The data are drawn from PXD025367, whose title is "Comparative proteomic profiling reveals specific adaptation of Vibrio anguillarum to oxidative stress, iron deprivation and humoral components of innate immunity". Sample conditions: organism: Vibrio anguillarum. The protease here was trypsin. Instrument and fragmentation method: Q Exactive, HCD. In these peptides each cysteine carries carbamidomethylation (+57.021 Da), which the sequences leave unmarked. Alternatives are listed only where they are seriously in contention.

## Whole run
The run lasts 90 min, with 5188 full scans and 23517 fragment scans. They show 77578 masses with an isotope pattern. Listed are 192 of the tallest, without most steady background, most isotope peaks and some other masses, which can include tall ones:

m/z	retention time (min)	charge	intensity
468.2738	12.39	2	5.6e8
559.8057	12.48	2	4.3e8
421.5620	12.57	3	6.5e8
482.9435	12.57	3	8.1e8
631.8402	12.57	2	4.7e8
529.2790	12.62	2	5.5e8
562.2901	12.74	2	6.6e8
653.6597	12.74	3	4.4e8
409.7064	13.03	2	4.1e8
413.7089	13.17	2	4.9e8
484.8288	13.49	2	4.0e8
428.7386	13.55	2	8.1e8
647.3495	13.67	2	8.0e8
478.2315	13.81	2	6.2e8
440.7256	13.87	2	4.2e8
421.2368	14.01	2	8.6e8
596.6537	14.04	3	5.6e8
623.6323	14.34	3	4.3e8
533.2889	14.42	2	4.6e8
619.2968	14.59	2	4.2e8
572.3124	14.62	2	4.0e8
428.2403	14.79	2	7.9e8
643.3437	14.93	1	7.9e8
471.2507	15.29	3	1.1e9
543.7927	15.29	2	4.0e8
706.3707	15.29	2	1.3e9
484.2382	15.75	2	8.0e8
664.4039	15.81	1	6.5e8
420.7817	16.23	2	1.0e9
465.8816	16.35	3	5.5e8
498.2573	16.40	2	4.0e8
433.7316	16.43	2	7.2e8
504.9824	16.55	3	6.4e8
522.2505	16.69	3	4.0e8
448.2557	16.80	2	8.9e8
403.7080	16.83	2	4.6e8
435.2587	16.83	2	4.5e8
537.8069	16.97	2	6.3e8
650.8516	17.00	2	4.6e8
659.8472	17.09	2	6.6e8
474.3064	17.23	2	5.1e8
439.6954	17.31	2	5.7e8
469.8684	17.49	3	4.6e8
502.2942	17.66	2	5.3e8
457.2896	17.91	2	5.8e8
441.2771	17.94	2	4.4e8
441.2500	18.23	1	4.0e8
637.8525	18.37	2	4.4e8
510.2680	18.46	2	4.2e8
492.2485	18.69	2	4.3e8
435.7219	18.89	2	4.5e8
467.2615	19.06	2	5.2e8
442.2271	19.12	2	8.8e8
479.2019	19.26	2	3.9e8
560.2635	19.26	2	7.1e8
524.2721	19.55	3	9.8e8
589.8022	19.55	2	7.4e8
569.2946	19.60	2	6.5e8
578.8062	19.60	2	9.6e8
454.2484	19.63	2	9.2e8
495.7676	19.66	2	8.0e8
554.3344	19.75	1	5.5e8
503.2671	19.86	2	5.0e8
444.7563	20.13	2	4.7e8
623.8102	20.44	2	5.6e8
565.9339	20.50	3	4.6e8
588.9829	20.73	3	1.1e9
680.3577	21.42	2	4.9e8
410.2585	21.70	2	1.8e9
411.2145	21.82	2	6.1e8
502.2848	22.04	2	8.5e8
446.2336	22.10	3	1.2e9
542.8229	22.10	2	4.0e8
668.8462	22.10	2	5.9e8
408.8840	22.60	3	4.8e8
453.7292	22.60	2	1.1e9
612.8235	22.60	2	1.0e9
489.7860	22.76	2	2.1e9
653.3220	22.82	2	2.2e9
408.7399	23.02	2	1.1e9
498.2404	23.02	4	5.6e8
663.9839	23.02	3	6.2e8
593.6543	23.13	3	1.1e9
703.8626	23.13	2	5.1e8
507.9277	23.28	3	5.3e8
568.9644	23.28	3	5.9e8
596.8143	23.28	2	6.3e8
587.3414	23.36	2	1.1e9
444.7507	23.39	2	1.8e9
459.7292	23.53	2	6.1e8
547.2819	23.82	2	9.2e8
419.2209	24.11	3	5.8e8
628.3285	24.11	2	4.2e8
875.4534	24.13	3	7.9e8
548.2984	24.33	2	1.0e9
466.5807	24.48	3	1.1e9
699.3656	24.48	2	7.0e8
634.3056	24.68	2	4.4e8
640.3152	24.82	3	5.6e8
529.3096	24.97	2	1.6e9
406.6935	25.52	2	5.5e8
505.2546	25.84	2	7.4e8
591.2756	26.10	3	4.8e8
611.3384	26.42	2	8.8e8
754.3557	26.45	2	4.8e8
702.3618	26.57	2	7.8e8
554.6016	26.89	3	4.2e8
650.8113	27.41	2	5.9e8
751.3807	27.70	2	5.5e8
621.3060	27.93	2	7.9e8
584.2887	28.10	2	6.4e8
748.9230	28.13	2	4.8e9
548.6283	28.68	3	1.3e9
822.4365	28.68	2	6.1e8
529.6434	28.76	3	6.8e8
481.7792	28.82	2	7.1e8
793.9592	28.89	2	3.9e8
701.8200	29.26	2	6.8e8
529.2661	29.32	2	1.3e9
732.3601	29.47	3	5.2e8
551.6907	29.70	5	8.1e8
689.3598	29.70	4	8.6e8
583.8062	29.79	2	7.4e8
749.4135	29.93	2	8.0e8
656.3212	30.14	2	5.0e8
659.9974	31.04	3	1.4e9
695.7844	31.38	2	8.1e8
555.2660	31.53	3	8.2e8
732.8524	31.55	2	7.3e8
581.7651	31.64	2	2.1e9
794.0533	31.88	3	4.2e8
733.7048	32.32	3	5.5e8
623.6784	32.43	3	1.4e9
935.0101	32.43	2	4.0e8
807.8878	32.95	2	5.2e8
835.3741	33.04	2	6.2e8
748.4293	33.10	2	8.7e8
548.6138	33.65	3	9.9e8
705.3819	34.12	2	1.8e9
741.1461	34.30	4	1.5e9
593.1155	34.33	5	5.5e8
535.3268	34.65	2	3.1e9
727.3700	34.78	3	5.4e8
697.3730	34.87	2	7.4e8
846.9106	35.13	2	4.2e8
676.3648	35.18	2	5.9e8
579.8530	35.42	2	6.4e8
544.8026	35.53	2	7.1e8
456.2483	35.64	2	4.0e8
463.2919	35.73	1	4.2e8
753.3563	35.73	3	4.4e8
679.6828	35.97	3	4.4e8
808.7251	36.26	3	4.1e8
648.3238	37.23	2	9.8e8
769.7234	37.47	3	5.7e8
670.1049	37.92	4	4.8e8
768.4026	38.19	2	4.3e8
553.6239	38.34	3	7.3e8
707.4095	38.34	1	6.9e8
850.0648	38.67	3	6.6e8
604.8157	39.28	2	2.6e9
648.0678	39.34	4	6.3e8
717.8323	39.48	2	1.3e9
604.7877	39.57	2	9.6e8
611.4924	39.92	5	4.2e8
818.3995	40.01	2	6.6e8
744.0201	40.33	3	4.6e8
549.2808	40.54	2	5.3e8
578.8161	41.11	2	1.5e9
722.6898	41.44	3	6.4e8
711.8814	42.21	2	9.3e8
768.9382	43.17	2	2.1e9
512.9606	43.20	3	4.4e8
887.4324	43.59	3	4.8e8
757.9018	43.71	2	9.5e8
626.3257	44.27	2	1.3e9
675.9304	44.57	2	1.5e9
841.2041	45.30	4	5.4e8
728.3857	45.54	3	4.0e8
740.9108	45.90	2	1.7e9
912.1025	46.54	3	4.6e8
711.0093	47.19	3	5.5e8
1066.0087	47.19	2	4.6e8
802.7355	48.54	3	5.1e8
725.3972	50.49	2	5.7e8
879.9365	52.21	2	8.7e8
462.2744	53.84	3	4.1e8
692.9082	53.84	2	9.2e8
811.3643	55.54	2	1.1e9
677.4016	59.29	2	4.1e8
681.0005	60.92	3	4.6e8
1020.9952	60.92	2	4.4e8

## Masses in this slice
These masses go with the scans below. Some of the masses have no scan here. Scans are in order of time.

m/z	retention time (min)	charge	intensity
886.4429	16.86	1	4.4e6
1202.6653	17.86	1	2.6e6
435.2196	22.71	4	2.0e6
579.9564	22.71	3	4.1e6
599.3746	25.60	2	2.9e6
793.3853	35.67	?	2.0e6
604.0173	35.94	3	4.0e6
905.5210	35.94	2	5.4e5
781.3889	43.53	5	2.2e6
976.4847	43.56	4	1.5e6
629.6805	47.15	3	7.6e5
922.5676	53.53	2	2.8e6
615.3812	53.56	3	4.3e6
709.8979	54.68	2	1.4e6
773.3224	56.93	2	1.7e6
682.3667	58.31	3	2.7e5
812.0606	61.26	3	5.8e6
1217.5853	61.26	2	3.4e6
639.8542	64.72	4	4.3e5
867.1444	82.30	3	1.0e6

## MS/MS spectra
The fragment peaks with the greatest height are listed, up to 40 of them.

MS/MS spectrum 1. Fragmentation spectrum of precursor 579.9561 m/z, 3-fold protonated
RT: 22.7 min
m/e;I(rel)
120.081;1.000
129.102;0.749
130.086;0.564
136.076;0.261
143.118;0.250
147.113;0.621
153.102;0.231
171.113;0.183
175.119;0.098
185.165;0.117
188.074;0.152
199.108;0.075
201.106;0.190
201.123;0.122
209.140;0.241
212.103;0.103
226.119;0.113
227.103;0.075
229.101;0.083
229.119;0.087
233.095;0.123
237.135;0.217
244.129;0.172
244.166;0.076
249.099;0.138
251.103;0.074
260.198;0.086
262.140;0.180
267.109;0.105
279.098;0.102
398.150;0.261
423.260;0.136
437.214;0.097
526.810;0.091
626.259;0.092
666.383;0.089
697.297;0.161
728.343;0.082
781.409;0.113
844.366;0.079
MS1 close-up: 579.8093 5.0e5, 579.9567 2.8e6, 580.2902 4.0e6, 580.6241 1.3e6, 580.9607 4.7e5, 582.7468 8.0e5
Putative peptide: MEHVEAFIN[+0.9840]KDYLK (confident)
Ion assignments:
mz,ion
147.113,y1
260.198,y2
423.260,y3
666.383,y5
781.409,y6
398.150,b3
626.259,b5
697.297,b6
844.366,b7
129.102,y1-H2O
130.086,y1-NH3
233.095,a2
201.123,int(VE-CO)
209.140,int(HV-CO)
229.119,int(VE)
237.135,int(HV)
244.129,int(N[+0.9840]K)
249.099,int(EH-H2O)
251.103,int(DY-CO)
267.109,int(EH)
279.098,int(DY)
437.214,int(HVEA)
120.081,imm(F)
136.076,imm(Y)

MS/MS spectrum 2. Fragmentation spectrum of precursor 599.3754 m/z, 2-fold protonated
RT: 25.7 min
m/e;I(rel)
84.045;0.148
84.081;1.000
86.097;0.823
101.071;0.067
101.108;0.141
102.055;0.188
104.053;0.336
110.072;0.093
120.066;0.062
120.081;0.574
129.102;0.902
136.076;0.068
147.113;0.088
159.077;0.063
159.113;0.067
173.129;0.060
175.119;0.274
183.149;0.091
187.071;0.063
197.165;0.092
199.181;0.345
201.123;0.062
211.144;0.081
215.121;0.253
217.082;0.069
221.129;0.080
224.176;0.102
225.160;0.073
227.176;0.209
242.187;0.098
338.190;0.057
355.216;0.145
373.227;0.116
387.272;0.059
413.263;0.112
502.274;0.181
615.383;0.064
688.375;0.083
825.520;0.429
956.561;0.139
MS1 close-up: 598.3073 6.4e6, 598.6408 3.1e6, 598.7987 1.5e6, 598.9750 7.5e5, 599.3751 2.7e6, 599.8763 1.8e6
Putative peptide: KLMPIVEIVR (confident)
Ion assignments:
mz,ion
175.119,y1
387.272,y3
615.383,y5
825.520,y7
413.263,y7^2
956.561,y8
242.187,b2
373.227,b3
224.176,b2-H2O
225.160,b2-NH3
355.216,b3-H2O
101.108,a1
84.045,imm(E-H2O)
84.081,imm(K-NH3)
86.097,imm(L/I)
102.055,imm(E)
104.053,imm(M)

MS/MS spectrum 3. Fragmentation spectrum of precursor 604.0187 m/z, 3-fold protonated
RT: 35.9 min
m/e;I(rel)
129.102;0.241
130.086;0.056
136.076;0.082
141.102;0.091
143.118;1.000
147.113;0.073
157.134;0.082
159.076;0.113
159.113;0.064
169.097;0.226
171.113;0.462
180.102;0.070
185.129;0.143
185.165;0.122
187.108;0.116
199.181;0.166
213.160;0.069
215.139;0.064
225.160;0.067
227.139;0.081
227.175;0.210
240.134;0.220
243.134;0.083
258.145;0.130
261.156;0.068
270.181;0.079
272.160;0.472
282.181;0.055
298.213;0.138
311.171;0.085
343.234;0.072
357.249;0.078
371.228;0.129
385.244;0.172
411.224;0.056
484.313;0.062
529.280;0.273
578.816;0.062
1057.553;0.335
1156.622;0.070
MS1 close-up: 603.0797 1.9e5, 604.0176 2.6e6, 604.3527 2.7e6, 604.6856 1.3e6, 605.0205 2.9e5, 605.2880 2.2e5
Putative peptide: GIVSALIVPALEEEKNK (fairly confident)
Ion assignments:
mz,ion
147.113,y1
261.156,y2
1057.553,y9
529.280,y9^2
1156.622,y10
578.816,y10^2
171.113,b2
270.181,b3
129.102,y1-H2O
130.086,y1-NH3
143.118,a2
240.134,int(VSA-H2O)
258.145,int(VSA)
272.160,int(SAL)
282.181,int(PAL)
298.213,int(ALI)
371.228,int(IVSA)
385.244,int(SALI)
411.224,int(PALE)

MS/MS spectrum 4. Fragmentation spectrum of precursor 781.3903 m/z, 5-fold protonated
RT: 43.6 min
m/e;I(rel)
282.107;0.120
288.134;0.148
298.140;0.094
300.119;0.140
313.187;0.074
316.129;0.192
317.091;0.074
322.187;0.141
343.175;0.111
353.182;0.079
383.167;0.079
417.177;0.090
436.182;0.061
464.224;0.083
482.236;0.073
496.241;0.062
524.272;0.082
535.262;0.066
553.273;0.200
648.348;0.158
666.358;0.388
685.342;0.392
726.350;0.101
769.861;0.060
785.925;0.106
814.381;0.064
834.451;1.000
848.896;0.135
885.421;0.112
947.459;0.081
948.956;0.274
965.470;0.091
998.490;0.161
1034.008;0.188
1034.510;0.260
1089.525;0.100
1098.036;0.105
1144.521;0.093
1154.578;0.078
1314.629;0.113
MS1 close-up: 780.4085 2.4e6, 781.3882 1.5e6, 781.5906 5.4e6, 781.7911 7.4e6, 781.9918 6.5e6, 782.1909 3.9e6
Putative peptide: GSHTVALPDSITTWEIQAVSLSASHGICVAEPHEFR (confident)
Ion assignments:
mz,ion
322.187,y2
685.342,y5
343.175,y5^2
814.381,y6
885.421,y7
1144.521,y9
1314.629,y11
726.350,y12^2
769.861,y13^2
848.896,y15^2
948.956,y17^2
998.490,y18^2
1034.008,y19^2
1098.036,y20^2
1154.578,y21^2
383.167,b4
482.236,b5
553.273,b6
666.358,b7
965.470,b10
1089.525,y20-NH3^2
464.224,b5-H2O
535.262,b6-H2O
648.348,b7-H2O
947.459,b10-H2O
282.107,int(PDS-H2O)
288.134,int(TW)
298.140,int(AEP)
300.119,int(PDS)
313.187,int(IQA)
316.129,int(WE)
417.177,int(TWE)
1034.510,y19^2 iso1

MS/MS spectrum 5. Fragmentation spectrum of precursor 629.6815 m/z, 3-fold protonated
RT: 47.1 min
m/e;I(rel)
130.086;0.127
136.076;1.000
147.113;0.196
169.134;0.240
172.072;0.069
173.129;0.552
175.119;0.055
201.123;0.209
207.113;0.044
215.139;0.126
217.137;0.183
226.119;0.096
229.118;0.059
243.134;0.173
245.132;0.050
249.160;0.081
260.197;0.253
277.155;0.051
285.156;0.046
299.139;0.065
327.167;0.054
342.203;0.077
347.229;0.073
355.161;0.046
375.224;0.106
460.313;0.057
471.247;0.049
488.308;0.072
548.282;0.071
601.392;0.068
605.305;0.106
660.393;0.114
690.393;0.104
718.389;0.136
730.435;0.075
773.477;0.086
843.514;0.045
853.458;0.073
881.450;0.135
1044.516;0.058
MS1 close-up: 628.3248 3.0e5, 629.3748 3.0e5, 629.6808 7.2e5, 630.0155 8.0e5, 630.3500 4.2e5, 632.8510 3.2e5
Putative peptide: LRYDGIYYLEIIDIK (confident)
Ion assignments:
mz,ion
147.113,y1
260.197,y2
375.224,y3
488.308,y4
601.392,y5
730.435,y6
843.514,y7
548.282,b4
605.305,b5
718.389,b6
881.450,b7
1044.516,b8
130.086,y1-NH3
690.393,a6
853.458,a7
201.123,int(ID-CO)
215.139,int(LE-CO)
229.118,int(ID)
243.134,int(LE)
249.160,int(IY-CO)
277.155,int(IY)
342.203,int(IID)
471.247,int(EIID)
136.076,imm(Y)

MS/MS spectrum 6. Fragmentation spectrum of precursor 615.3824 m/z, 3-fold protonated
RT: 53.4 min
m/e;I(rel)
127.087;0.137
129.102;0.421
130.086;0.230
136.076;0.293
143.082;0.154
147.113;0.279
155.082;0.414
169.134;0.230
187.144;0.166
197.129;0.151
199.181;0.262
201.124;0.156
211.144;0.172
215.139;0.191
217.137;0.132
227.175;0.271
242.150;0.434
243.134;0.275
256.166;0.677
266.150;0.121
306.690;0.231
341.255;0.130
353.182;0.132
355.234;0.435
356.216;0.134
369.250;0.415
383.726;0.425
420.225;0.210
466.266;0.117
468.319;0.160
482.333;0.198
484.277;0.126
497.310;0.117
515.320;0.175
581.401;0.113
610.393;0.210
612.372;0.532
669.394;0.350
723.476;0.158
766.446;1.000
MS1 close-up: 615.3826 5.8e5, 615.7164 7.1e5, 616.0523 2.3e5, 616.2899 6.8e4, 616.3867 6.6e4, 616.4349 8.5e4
Putative peptide: AAIIIQIIELPGPPASIK (confident)
Ion assignments:
mz,ion
147.113,y1
515.320,y5
612.372,y6
306.690,y6^2
669.394,y7
766.446,y8
383.726,y8^2
143.082,b2
256.166,b3
369.250,b4
482.333,b5
610.393,b6
723.476,b7
129.102,y1-H2O
130.086,y1-NH3
201.124,y4-NH3^2
497.310,y5-H2O
341.255,a4
127.087,int(PG-CO)
155.082,int(PG)
199.181,int(II-CO)
211.144,int(LP)
215.139,int(IE-CO)
227.175,int(II)
242.150,int(IQ)
243.134,int(IE)
266.150,int(PPA)
353.182,int(PPAS)
355.234,int(IIQ)
356.216,int(IIE)
420.225,int(PGPPA)
466.266,int(PPASI)
468.319,int(IIIQ)
484.277,int(QIIE)

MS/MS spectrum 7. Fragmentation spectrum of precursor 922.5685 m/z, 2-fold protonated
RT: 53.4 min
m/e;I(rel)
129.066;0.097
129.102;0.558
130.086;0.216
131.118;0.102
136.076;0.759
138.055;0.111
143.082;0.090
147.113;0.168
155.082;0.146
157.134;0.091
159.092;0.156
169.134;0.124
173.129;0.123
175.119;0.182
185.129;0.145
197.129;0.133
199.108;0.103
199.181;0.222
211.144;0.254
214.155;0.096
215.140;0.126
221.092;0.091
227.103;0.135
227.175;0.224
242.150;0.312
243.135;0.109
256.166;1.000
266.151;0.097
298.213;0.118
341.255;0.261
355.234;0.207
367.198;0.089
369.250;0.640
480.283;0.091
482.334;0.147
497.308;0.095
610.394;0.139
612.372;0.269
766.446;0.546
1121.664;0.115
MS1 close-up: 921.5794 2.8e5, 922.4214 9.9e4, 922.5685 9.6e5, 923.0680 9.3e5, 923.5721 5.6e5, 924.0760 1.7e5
The same neutral mass as scan 6, at another charge and at about the same time. Recurring here: that scan's b2, b3, b4, b5, b6, y1, y6 and y8.
Putative peptide: AAIIIQIIELPGPPASIK (confident)
Ion assignments:
mz,ion
147.113,y1
612.372,y6
766.446,y8
1121.664,y11
143.082,b2
256.166,b3
369.250,b4
482.334,b5
610.394,b6
129.102,y1-H2O
130.086,y1-NH3
497.308,y5-H2O
341.255,a4
266.151,int(PPA)
298.213,int(AII)
355.234,int(IIQ)

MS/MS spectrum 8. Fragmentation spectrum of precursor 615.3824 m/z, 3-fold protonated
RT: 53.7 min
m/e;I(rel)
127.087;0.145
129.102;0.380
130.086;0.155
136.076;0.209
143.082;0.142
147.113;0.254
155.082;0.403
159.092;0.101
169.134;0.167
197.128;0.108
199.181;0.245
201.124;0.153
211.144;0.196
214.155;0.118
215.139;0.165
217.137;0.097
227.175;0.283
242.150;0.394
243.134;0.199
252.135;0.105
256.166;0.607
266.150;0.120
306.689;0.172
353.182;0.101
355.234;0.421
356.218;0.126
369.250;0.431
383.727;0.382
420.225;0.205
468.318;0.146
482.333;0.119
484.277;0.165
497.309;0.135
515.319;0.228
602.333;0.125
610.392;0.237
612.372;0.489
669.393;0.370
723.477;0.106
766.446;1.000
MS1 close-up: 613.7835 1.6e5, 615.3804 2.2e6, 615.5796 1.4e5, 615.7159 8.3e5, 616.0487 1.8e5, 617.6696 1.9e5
The same precursor as scan 6 and at about the same time. Recurring here: that scan's b7, y1, y5, y6, y6^2, y7, y8 and y8^2.
Putative peptide: AAIIIQIIELPGPPASIK (confident)
Ion assignments:
mz,ion
147.113,y1
515.319,y5
612.372,y6
306.689,y6^2
669.393,y7
766.446,y8
383.727,y8^2
143.082,b2
256.166,b3
369.250,b4
482.333,b5
610.392,b6
723.477,b7
129.102,y1-H2O
130.086,y1-NH3
201.124,y4-NH3^2
497.309,y5-H2O
127.087,int(PG-CO)
155.082,int(PG)
199.181,int(II-CO)
211.144,int(LP)
214.155,int(IQ-CO)
215.139,int(IE-CO)
227.175,int(II)
242.150,int(IQ)
243.134,int(IE)
252.135,int(PGP)
266.150,int(PPA)
353.182,int(PPAS)
355.234,int(IIQ)
356.218,int(IIE)
420.225,int(PGPPA)
468.318,int(IIIQ)
484.277,int(QIIE)

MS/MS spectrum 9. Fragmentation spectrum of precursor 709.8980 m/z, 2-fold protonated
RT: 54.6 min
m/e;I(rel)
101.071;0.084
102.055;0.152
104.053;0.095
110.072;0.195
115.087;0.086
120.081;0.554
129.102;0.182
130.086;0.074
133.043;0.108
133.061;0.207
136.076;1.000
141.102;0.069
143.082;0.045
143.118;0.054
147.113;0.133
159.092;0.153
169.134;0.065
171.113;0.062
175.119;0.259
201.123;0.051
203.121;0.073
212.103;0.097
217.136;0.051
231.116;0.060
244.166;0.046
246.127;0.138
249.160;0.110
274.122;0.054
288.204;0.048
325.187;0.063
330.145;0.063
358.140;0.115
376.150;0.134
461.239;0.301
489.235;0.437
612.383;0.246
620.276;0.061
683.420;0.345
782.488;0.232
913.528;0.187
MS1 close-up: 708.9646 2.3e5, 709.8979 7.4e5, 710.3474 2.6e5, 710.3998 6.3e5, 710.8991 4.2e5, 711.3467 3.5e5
Putative peptide: QTYIMVAPNILR (confident)
Ion assignments:
mz,ion
175.119,y1
288.204,y2
612.383,y5
683.420,y6
782.488,y7
913.528,y8
212.103,b2-H2O
376.150,b3-NH3
489.235,b4-NH3
620.276,b5-NH3
101.071,a1
143.118,int(VA-CO)
171.113,int(VA)
203.121,int(MV-CO)
231.116,int(MV)
325.187,int(PNI)
104.053,imm(M)
136.076,imm(Y)

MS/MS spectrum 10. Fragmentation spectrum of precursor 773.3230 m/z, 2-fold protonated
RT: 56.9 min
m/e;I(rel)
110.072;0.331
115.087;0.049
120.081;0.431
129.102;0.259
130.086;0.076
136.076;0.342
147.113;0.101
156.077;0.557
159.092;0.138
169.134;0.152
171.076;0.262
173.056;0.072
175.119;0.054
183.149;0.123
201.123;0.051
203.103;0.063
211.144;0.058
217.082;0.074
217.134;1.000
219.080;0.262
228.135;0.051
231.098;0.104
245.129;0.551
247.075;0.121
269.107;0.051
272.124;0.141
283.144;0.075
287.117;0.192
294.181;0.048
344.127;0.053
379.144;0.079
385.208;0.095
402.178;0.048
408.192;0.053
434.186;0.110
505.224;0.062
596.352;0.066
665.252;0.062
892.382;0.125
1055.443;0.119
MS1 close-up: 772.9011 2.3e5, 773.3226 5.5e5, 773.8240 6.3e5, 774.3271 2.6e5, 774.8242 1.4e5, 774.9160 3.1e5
Putative peptide: DMPFYGGLCAFMH (confident)
Ion assignments:
mz,ion
156.077,y1
287.117,y2
434.186,y3
505.224,y4
665.252,y5
892.382,y8
1055.443,y9
247.075,b2
344.127,b3
269.107,y2-H2O
219.080,a2
217.134,int(PF-CO)
228.135,int(GGL)
245.129,int(PF)
379.144,int(CAF)
402.178,int(GLCA)
408.192,int(PFY)
110.072,imm(H)
120.081,imm(F)
136.076,imm(Y)

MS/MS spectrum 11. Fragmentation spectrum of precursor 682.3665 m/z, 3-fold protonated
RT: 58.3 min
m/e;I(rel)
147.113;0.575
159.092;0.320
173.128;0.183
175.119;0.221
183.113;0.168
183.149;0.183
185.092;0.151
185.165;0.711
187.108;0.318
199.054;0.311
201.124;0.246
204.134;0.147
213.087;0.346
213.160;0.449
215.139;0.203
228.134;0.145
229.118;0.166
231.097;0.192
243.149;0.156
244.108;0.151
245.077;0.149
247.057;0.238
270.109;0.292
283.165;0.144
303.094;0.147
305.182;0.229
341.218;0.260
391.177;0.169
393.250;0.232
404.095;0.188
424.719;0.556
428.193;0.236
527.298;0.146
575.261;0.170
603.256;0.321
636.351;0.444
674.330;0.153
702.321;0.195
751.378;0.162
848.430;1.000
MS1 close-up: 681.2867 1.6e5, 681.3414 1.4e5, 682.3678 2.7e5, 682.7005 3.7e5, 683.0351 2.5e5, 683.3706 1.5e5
Putative peptide: VIQWLQTEVVPDGWFVK as its M+1 isotope (tentative) / VIQWLQ[+0.9840]TEVVPDGWFVK (tentative)
Ion assignments for the leading candidate:
mz,ion
147.113,y1
393.250,y3
636.351,y5
751.378,y6
848.430,y7
424.719,y7^2
213.160,b2
341.218,b3
527.298,b4
185.165,a2
185.092,int(PD-CO)
201.124,int(EV-CO)
213.087,int(PD)
229.118,int(EV)
231.097,int(TE)
244.108,int(GW)
270.109,int(PDG)
391.177,int(GWF)
603.256,int(PDGWF)
702.321,int(PDGWFV)
159.092,imm(W)

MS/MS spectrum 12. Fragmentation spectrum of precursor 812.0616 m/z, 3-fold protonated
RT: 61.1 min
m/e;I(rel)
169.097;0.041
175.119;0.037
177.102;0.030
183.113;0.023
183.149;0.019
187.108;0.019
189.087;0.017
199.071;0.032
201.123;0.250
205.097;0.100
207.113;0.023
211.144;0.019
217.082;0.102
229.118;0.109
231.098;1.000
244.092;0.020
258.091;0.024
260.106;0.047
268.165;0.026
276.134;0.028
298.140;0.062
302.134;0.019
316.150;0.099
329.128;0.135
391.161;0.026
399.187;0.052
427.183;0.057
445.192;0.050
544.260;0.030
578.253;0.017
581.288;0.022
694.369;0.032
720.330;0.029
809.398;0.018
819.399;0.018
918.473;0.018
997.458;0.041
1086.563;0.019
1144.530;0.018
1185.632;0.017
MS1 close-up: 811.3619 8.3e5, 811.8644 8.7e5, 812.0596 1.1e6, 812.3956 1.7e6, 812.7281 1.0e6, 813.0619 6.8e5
Putative peptide: DISEVFPGIPDHLDAAVVCPAPD (fairly confident)
Ion assignments:
mz,ion
231.098,y2
302.134,y3
399.187,y4
229.118,b2
316.150,b3
445.192,b4
544.260,b5
298.140,b3-H2O
427.183,b4-H2O
201.123,a2
169.097,int(PA)
183.149,int(IP-CO)
189.087,int(SE-CO)
199.071,int(SE-H2O)
211.144,int(IP)
217.082,int(SE)
258.091,int(CP)
260.106,int(VC)
268.165,int(PGI)
329.128,int(CPA)
578.253,int(PDHLD)

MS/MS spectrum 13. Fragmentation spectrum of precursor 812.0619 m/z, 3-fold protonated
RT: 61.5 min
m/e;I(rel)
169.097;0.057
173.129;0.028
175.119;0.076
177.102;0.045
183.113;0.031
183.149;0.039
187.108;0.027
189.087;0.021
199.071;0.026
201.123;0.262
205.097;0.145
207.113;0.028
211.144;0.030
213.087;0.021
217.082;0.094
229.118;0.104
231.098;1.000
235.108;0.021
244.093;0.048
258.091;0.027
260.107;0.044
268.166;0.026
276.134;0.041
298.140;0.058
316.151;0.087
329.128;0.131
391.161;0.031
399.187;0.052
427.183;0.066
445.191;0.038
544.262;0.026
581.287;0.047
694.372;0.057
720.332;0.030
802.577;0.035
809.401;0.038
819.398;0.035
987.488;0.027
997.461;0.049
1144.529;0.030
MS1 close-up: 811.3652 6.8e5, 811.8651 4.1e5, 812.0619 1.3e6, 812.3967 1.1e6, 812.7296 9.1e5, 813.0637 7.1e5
The same precursor as scan 12 and at about the same time. Shared peaks include scan 12's b2, b3, b4, b5, y2 and y4.
Putative peptide: DISEVFPGIPDHLDAAVVCPAPD (fairly confident)
Ion assignments:
mz,ion
231.098,y2
399.187,y4
229.118,b2
316.151,b3
445.191,b4
544.262,b5
213.087,y2-H2O
298.140,b3-H2O
427.183,b4-H2O
201.123,a2
169.097,int(PA)
183.149,int(IP-CO)
189.087,int(SE-CO)
199.071,int(SE-H2O)
211.144,int(IP)
217.082,int(SE)
258.091,int(CP)
260.107,int(VC)
268.166,int(PGI)
329.128,int(CPA)

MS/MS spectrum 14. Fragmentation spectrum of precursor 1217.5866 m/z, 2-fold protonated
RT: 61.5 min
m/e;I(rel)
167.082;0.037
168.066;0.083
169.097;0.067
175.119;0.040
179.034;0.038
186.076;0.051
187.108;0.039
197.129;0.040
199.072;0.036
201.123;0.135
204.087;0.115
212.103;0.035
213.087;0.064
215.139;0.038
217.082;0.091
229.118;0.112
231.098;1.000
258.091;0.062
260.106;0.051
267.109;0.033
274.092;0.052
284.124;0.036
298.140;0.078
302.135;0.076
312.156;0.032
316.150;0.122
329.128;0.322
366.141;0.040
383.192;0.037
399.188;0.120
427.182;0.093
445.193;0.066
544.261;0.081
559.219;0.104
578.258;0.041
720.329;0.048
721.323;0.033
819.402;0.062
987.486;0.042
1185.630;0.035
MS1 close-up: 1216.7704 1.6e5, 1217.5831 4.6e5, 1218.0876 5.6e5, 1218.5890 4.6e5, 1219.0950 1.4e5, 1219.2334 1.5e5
Same neutral mass as scan 12, in a different charge state and at about the same time. Shared peaks include that scan's b2, b3, b4, b5, y2, y3 and y4.
Putative peptide: DISEVFPGIPDHLDAAVVCPAPD (fairly confident)
Ion assignments:
mz,ion
231.098,y2
302.135,y3
399.188,y4
559.219,y5
229.118,b2
316.150,b3
445.193,b4
544.261,b5
213.087,y2-H2O
284.124,y3-H2O
298.140,b3-H2O
427.182,b4-H2O
201.123,a2
169.097,int(PA)
199.072,int(SE-H2O)
217.082,int(SE)
258.091,int(CP)
260.106,int(VC)
329.128,int(CPA)
383.192,int(GIPD)
578.258,int(PDHLD)

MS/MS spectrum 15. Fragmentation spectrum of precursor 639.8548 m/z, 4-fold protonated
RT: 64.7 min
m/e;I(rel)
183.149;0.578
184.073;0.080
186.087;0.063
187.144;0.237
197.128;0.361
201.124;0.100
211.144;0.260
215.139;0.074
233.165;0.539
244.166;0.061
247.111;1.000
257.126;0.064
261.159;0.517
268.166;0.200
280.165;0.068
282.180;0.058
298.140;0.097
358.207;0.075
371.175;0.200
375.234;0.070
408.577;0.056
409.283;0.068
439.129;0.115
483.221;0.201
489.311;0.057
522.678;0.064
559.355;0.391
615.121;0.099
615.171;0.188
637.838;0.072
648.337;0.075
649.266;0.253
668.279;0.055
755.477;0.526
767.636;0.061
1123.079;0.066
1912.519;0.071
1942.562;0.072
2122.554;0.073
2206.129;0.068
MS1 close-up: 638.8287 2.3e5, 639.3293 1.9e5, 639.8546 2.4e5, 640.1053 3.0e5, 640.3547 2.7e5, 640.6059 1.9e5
Putative peptide: FLLPAEGQALPLCYDIPVALSLR (tentative)
Ion assignments:
mz,ion
375.234,y3
559.355,y5
755.477,y7
261.159,b2
358.207,y3-NH3
233.165,a2
257.126,int(GQA)
268.166,int(PVA)
282.180,int(LPA)
298.140,int(PAE)
371.175,int(PLC)
439.129,int(CYD)
483.221,int(PAEGQ)
649.266,int(PLCYD)

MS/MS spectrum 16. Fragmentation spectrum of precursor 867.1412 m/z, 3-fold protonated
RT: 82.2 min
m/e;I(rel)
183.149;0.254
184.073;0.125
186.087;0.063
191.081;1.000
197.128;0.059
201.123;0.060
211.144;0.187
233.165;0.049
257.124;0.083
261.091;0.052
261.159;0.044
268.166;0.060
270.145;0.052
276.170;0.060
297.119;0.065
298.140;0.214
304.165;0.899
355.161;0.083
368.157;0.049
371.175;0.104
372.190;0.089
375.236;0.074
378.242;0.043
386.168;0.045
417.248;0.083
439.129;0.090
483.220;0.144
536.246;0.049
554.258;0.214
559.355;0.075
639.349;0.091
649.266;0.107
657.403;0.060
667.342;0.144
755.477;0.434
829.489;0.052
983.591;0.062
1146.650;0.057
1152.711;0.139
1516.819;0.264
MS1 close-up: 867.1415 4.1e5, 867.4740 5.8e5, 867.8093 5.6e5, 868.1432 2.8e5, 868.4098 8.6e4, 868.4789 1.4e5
Putative peptide: [+43.0058]-FLLPAEGQALPLCYDIPVALSLR (tentative)
Ion assignments:
mz,ion
375.236,y3
559.355,y5
755.477,y7
378.242,y7^2
983.591,y9
1146.650,y10
1516.819,y13
191.081,b1
304.165,b2
417.248,b3
276.170,a2
183.149,int(LP-CO)
186.087,int(GQ)
197.128,int(PV)
201.123,int(LS)
211.144,int(LP)
257.124,int(GQA)
268.166,int(PVA)
298.140,int(PAE)
355.161,int(PAEG)
371.175,int(PLC)
386.168,int(AEGQ)
439.129,int(CYD)
483.220,int(PAEGQ)
554.258,int(PAEGQA)
649.266,int(PLCYD)

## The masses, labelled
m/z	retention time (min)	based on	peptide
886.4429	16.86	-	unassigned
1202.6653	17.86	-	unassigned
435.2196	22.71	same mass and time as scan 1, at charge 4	MEHVEAFIN[+0.9840]KDYLK
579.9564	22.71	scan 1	MEHVEAFIN[+0.9840]KDYLK
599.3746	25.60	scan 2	KLMPIVEIVR
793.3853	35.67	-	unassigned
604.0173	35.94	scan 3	GIVSALIVPALEEEKNK
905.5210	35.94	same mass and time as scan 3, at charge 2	GIVSALIVPALEEEKNK
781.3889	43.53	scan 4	GSHTVALPDSITTWEIQAVSLSASHGICVAEPHEFR
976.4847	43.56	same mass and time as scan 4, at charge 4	GSHTVALPDSITTWEIQAVSLSASHGICVAEPHEFR
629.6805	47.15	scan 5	LRYDGIYYLEIIDIK
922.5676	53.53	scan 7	AAIIIQIIELPGPPASIK
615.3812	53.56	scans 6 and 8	AAIIIQIIELPGPPASIK
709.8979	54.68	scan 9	QTYIMVAPNILR
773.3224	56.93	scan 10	DMPFYGGLCAFMH
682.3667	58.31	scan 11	VIQWLQTEVVPDGWFVK as its M+1 isotope (modification uncertain)
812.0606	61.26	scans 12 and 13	DISEVFPGIPDHLDAAVVCPAPD
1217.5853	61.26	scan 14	DISEVFPGIPDHLDAAVVCPAPD
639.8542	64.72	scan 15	FLLPAEGQALPLCYDIPVALSLR (uncertain)
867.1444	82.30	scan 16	[+43.0058]-FLLPAEGQALPLCYDIPVALSLR (only a guess)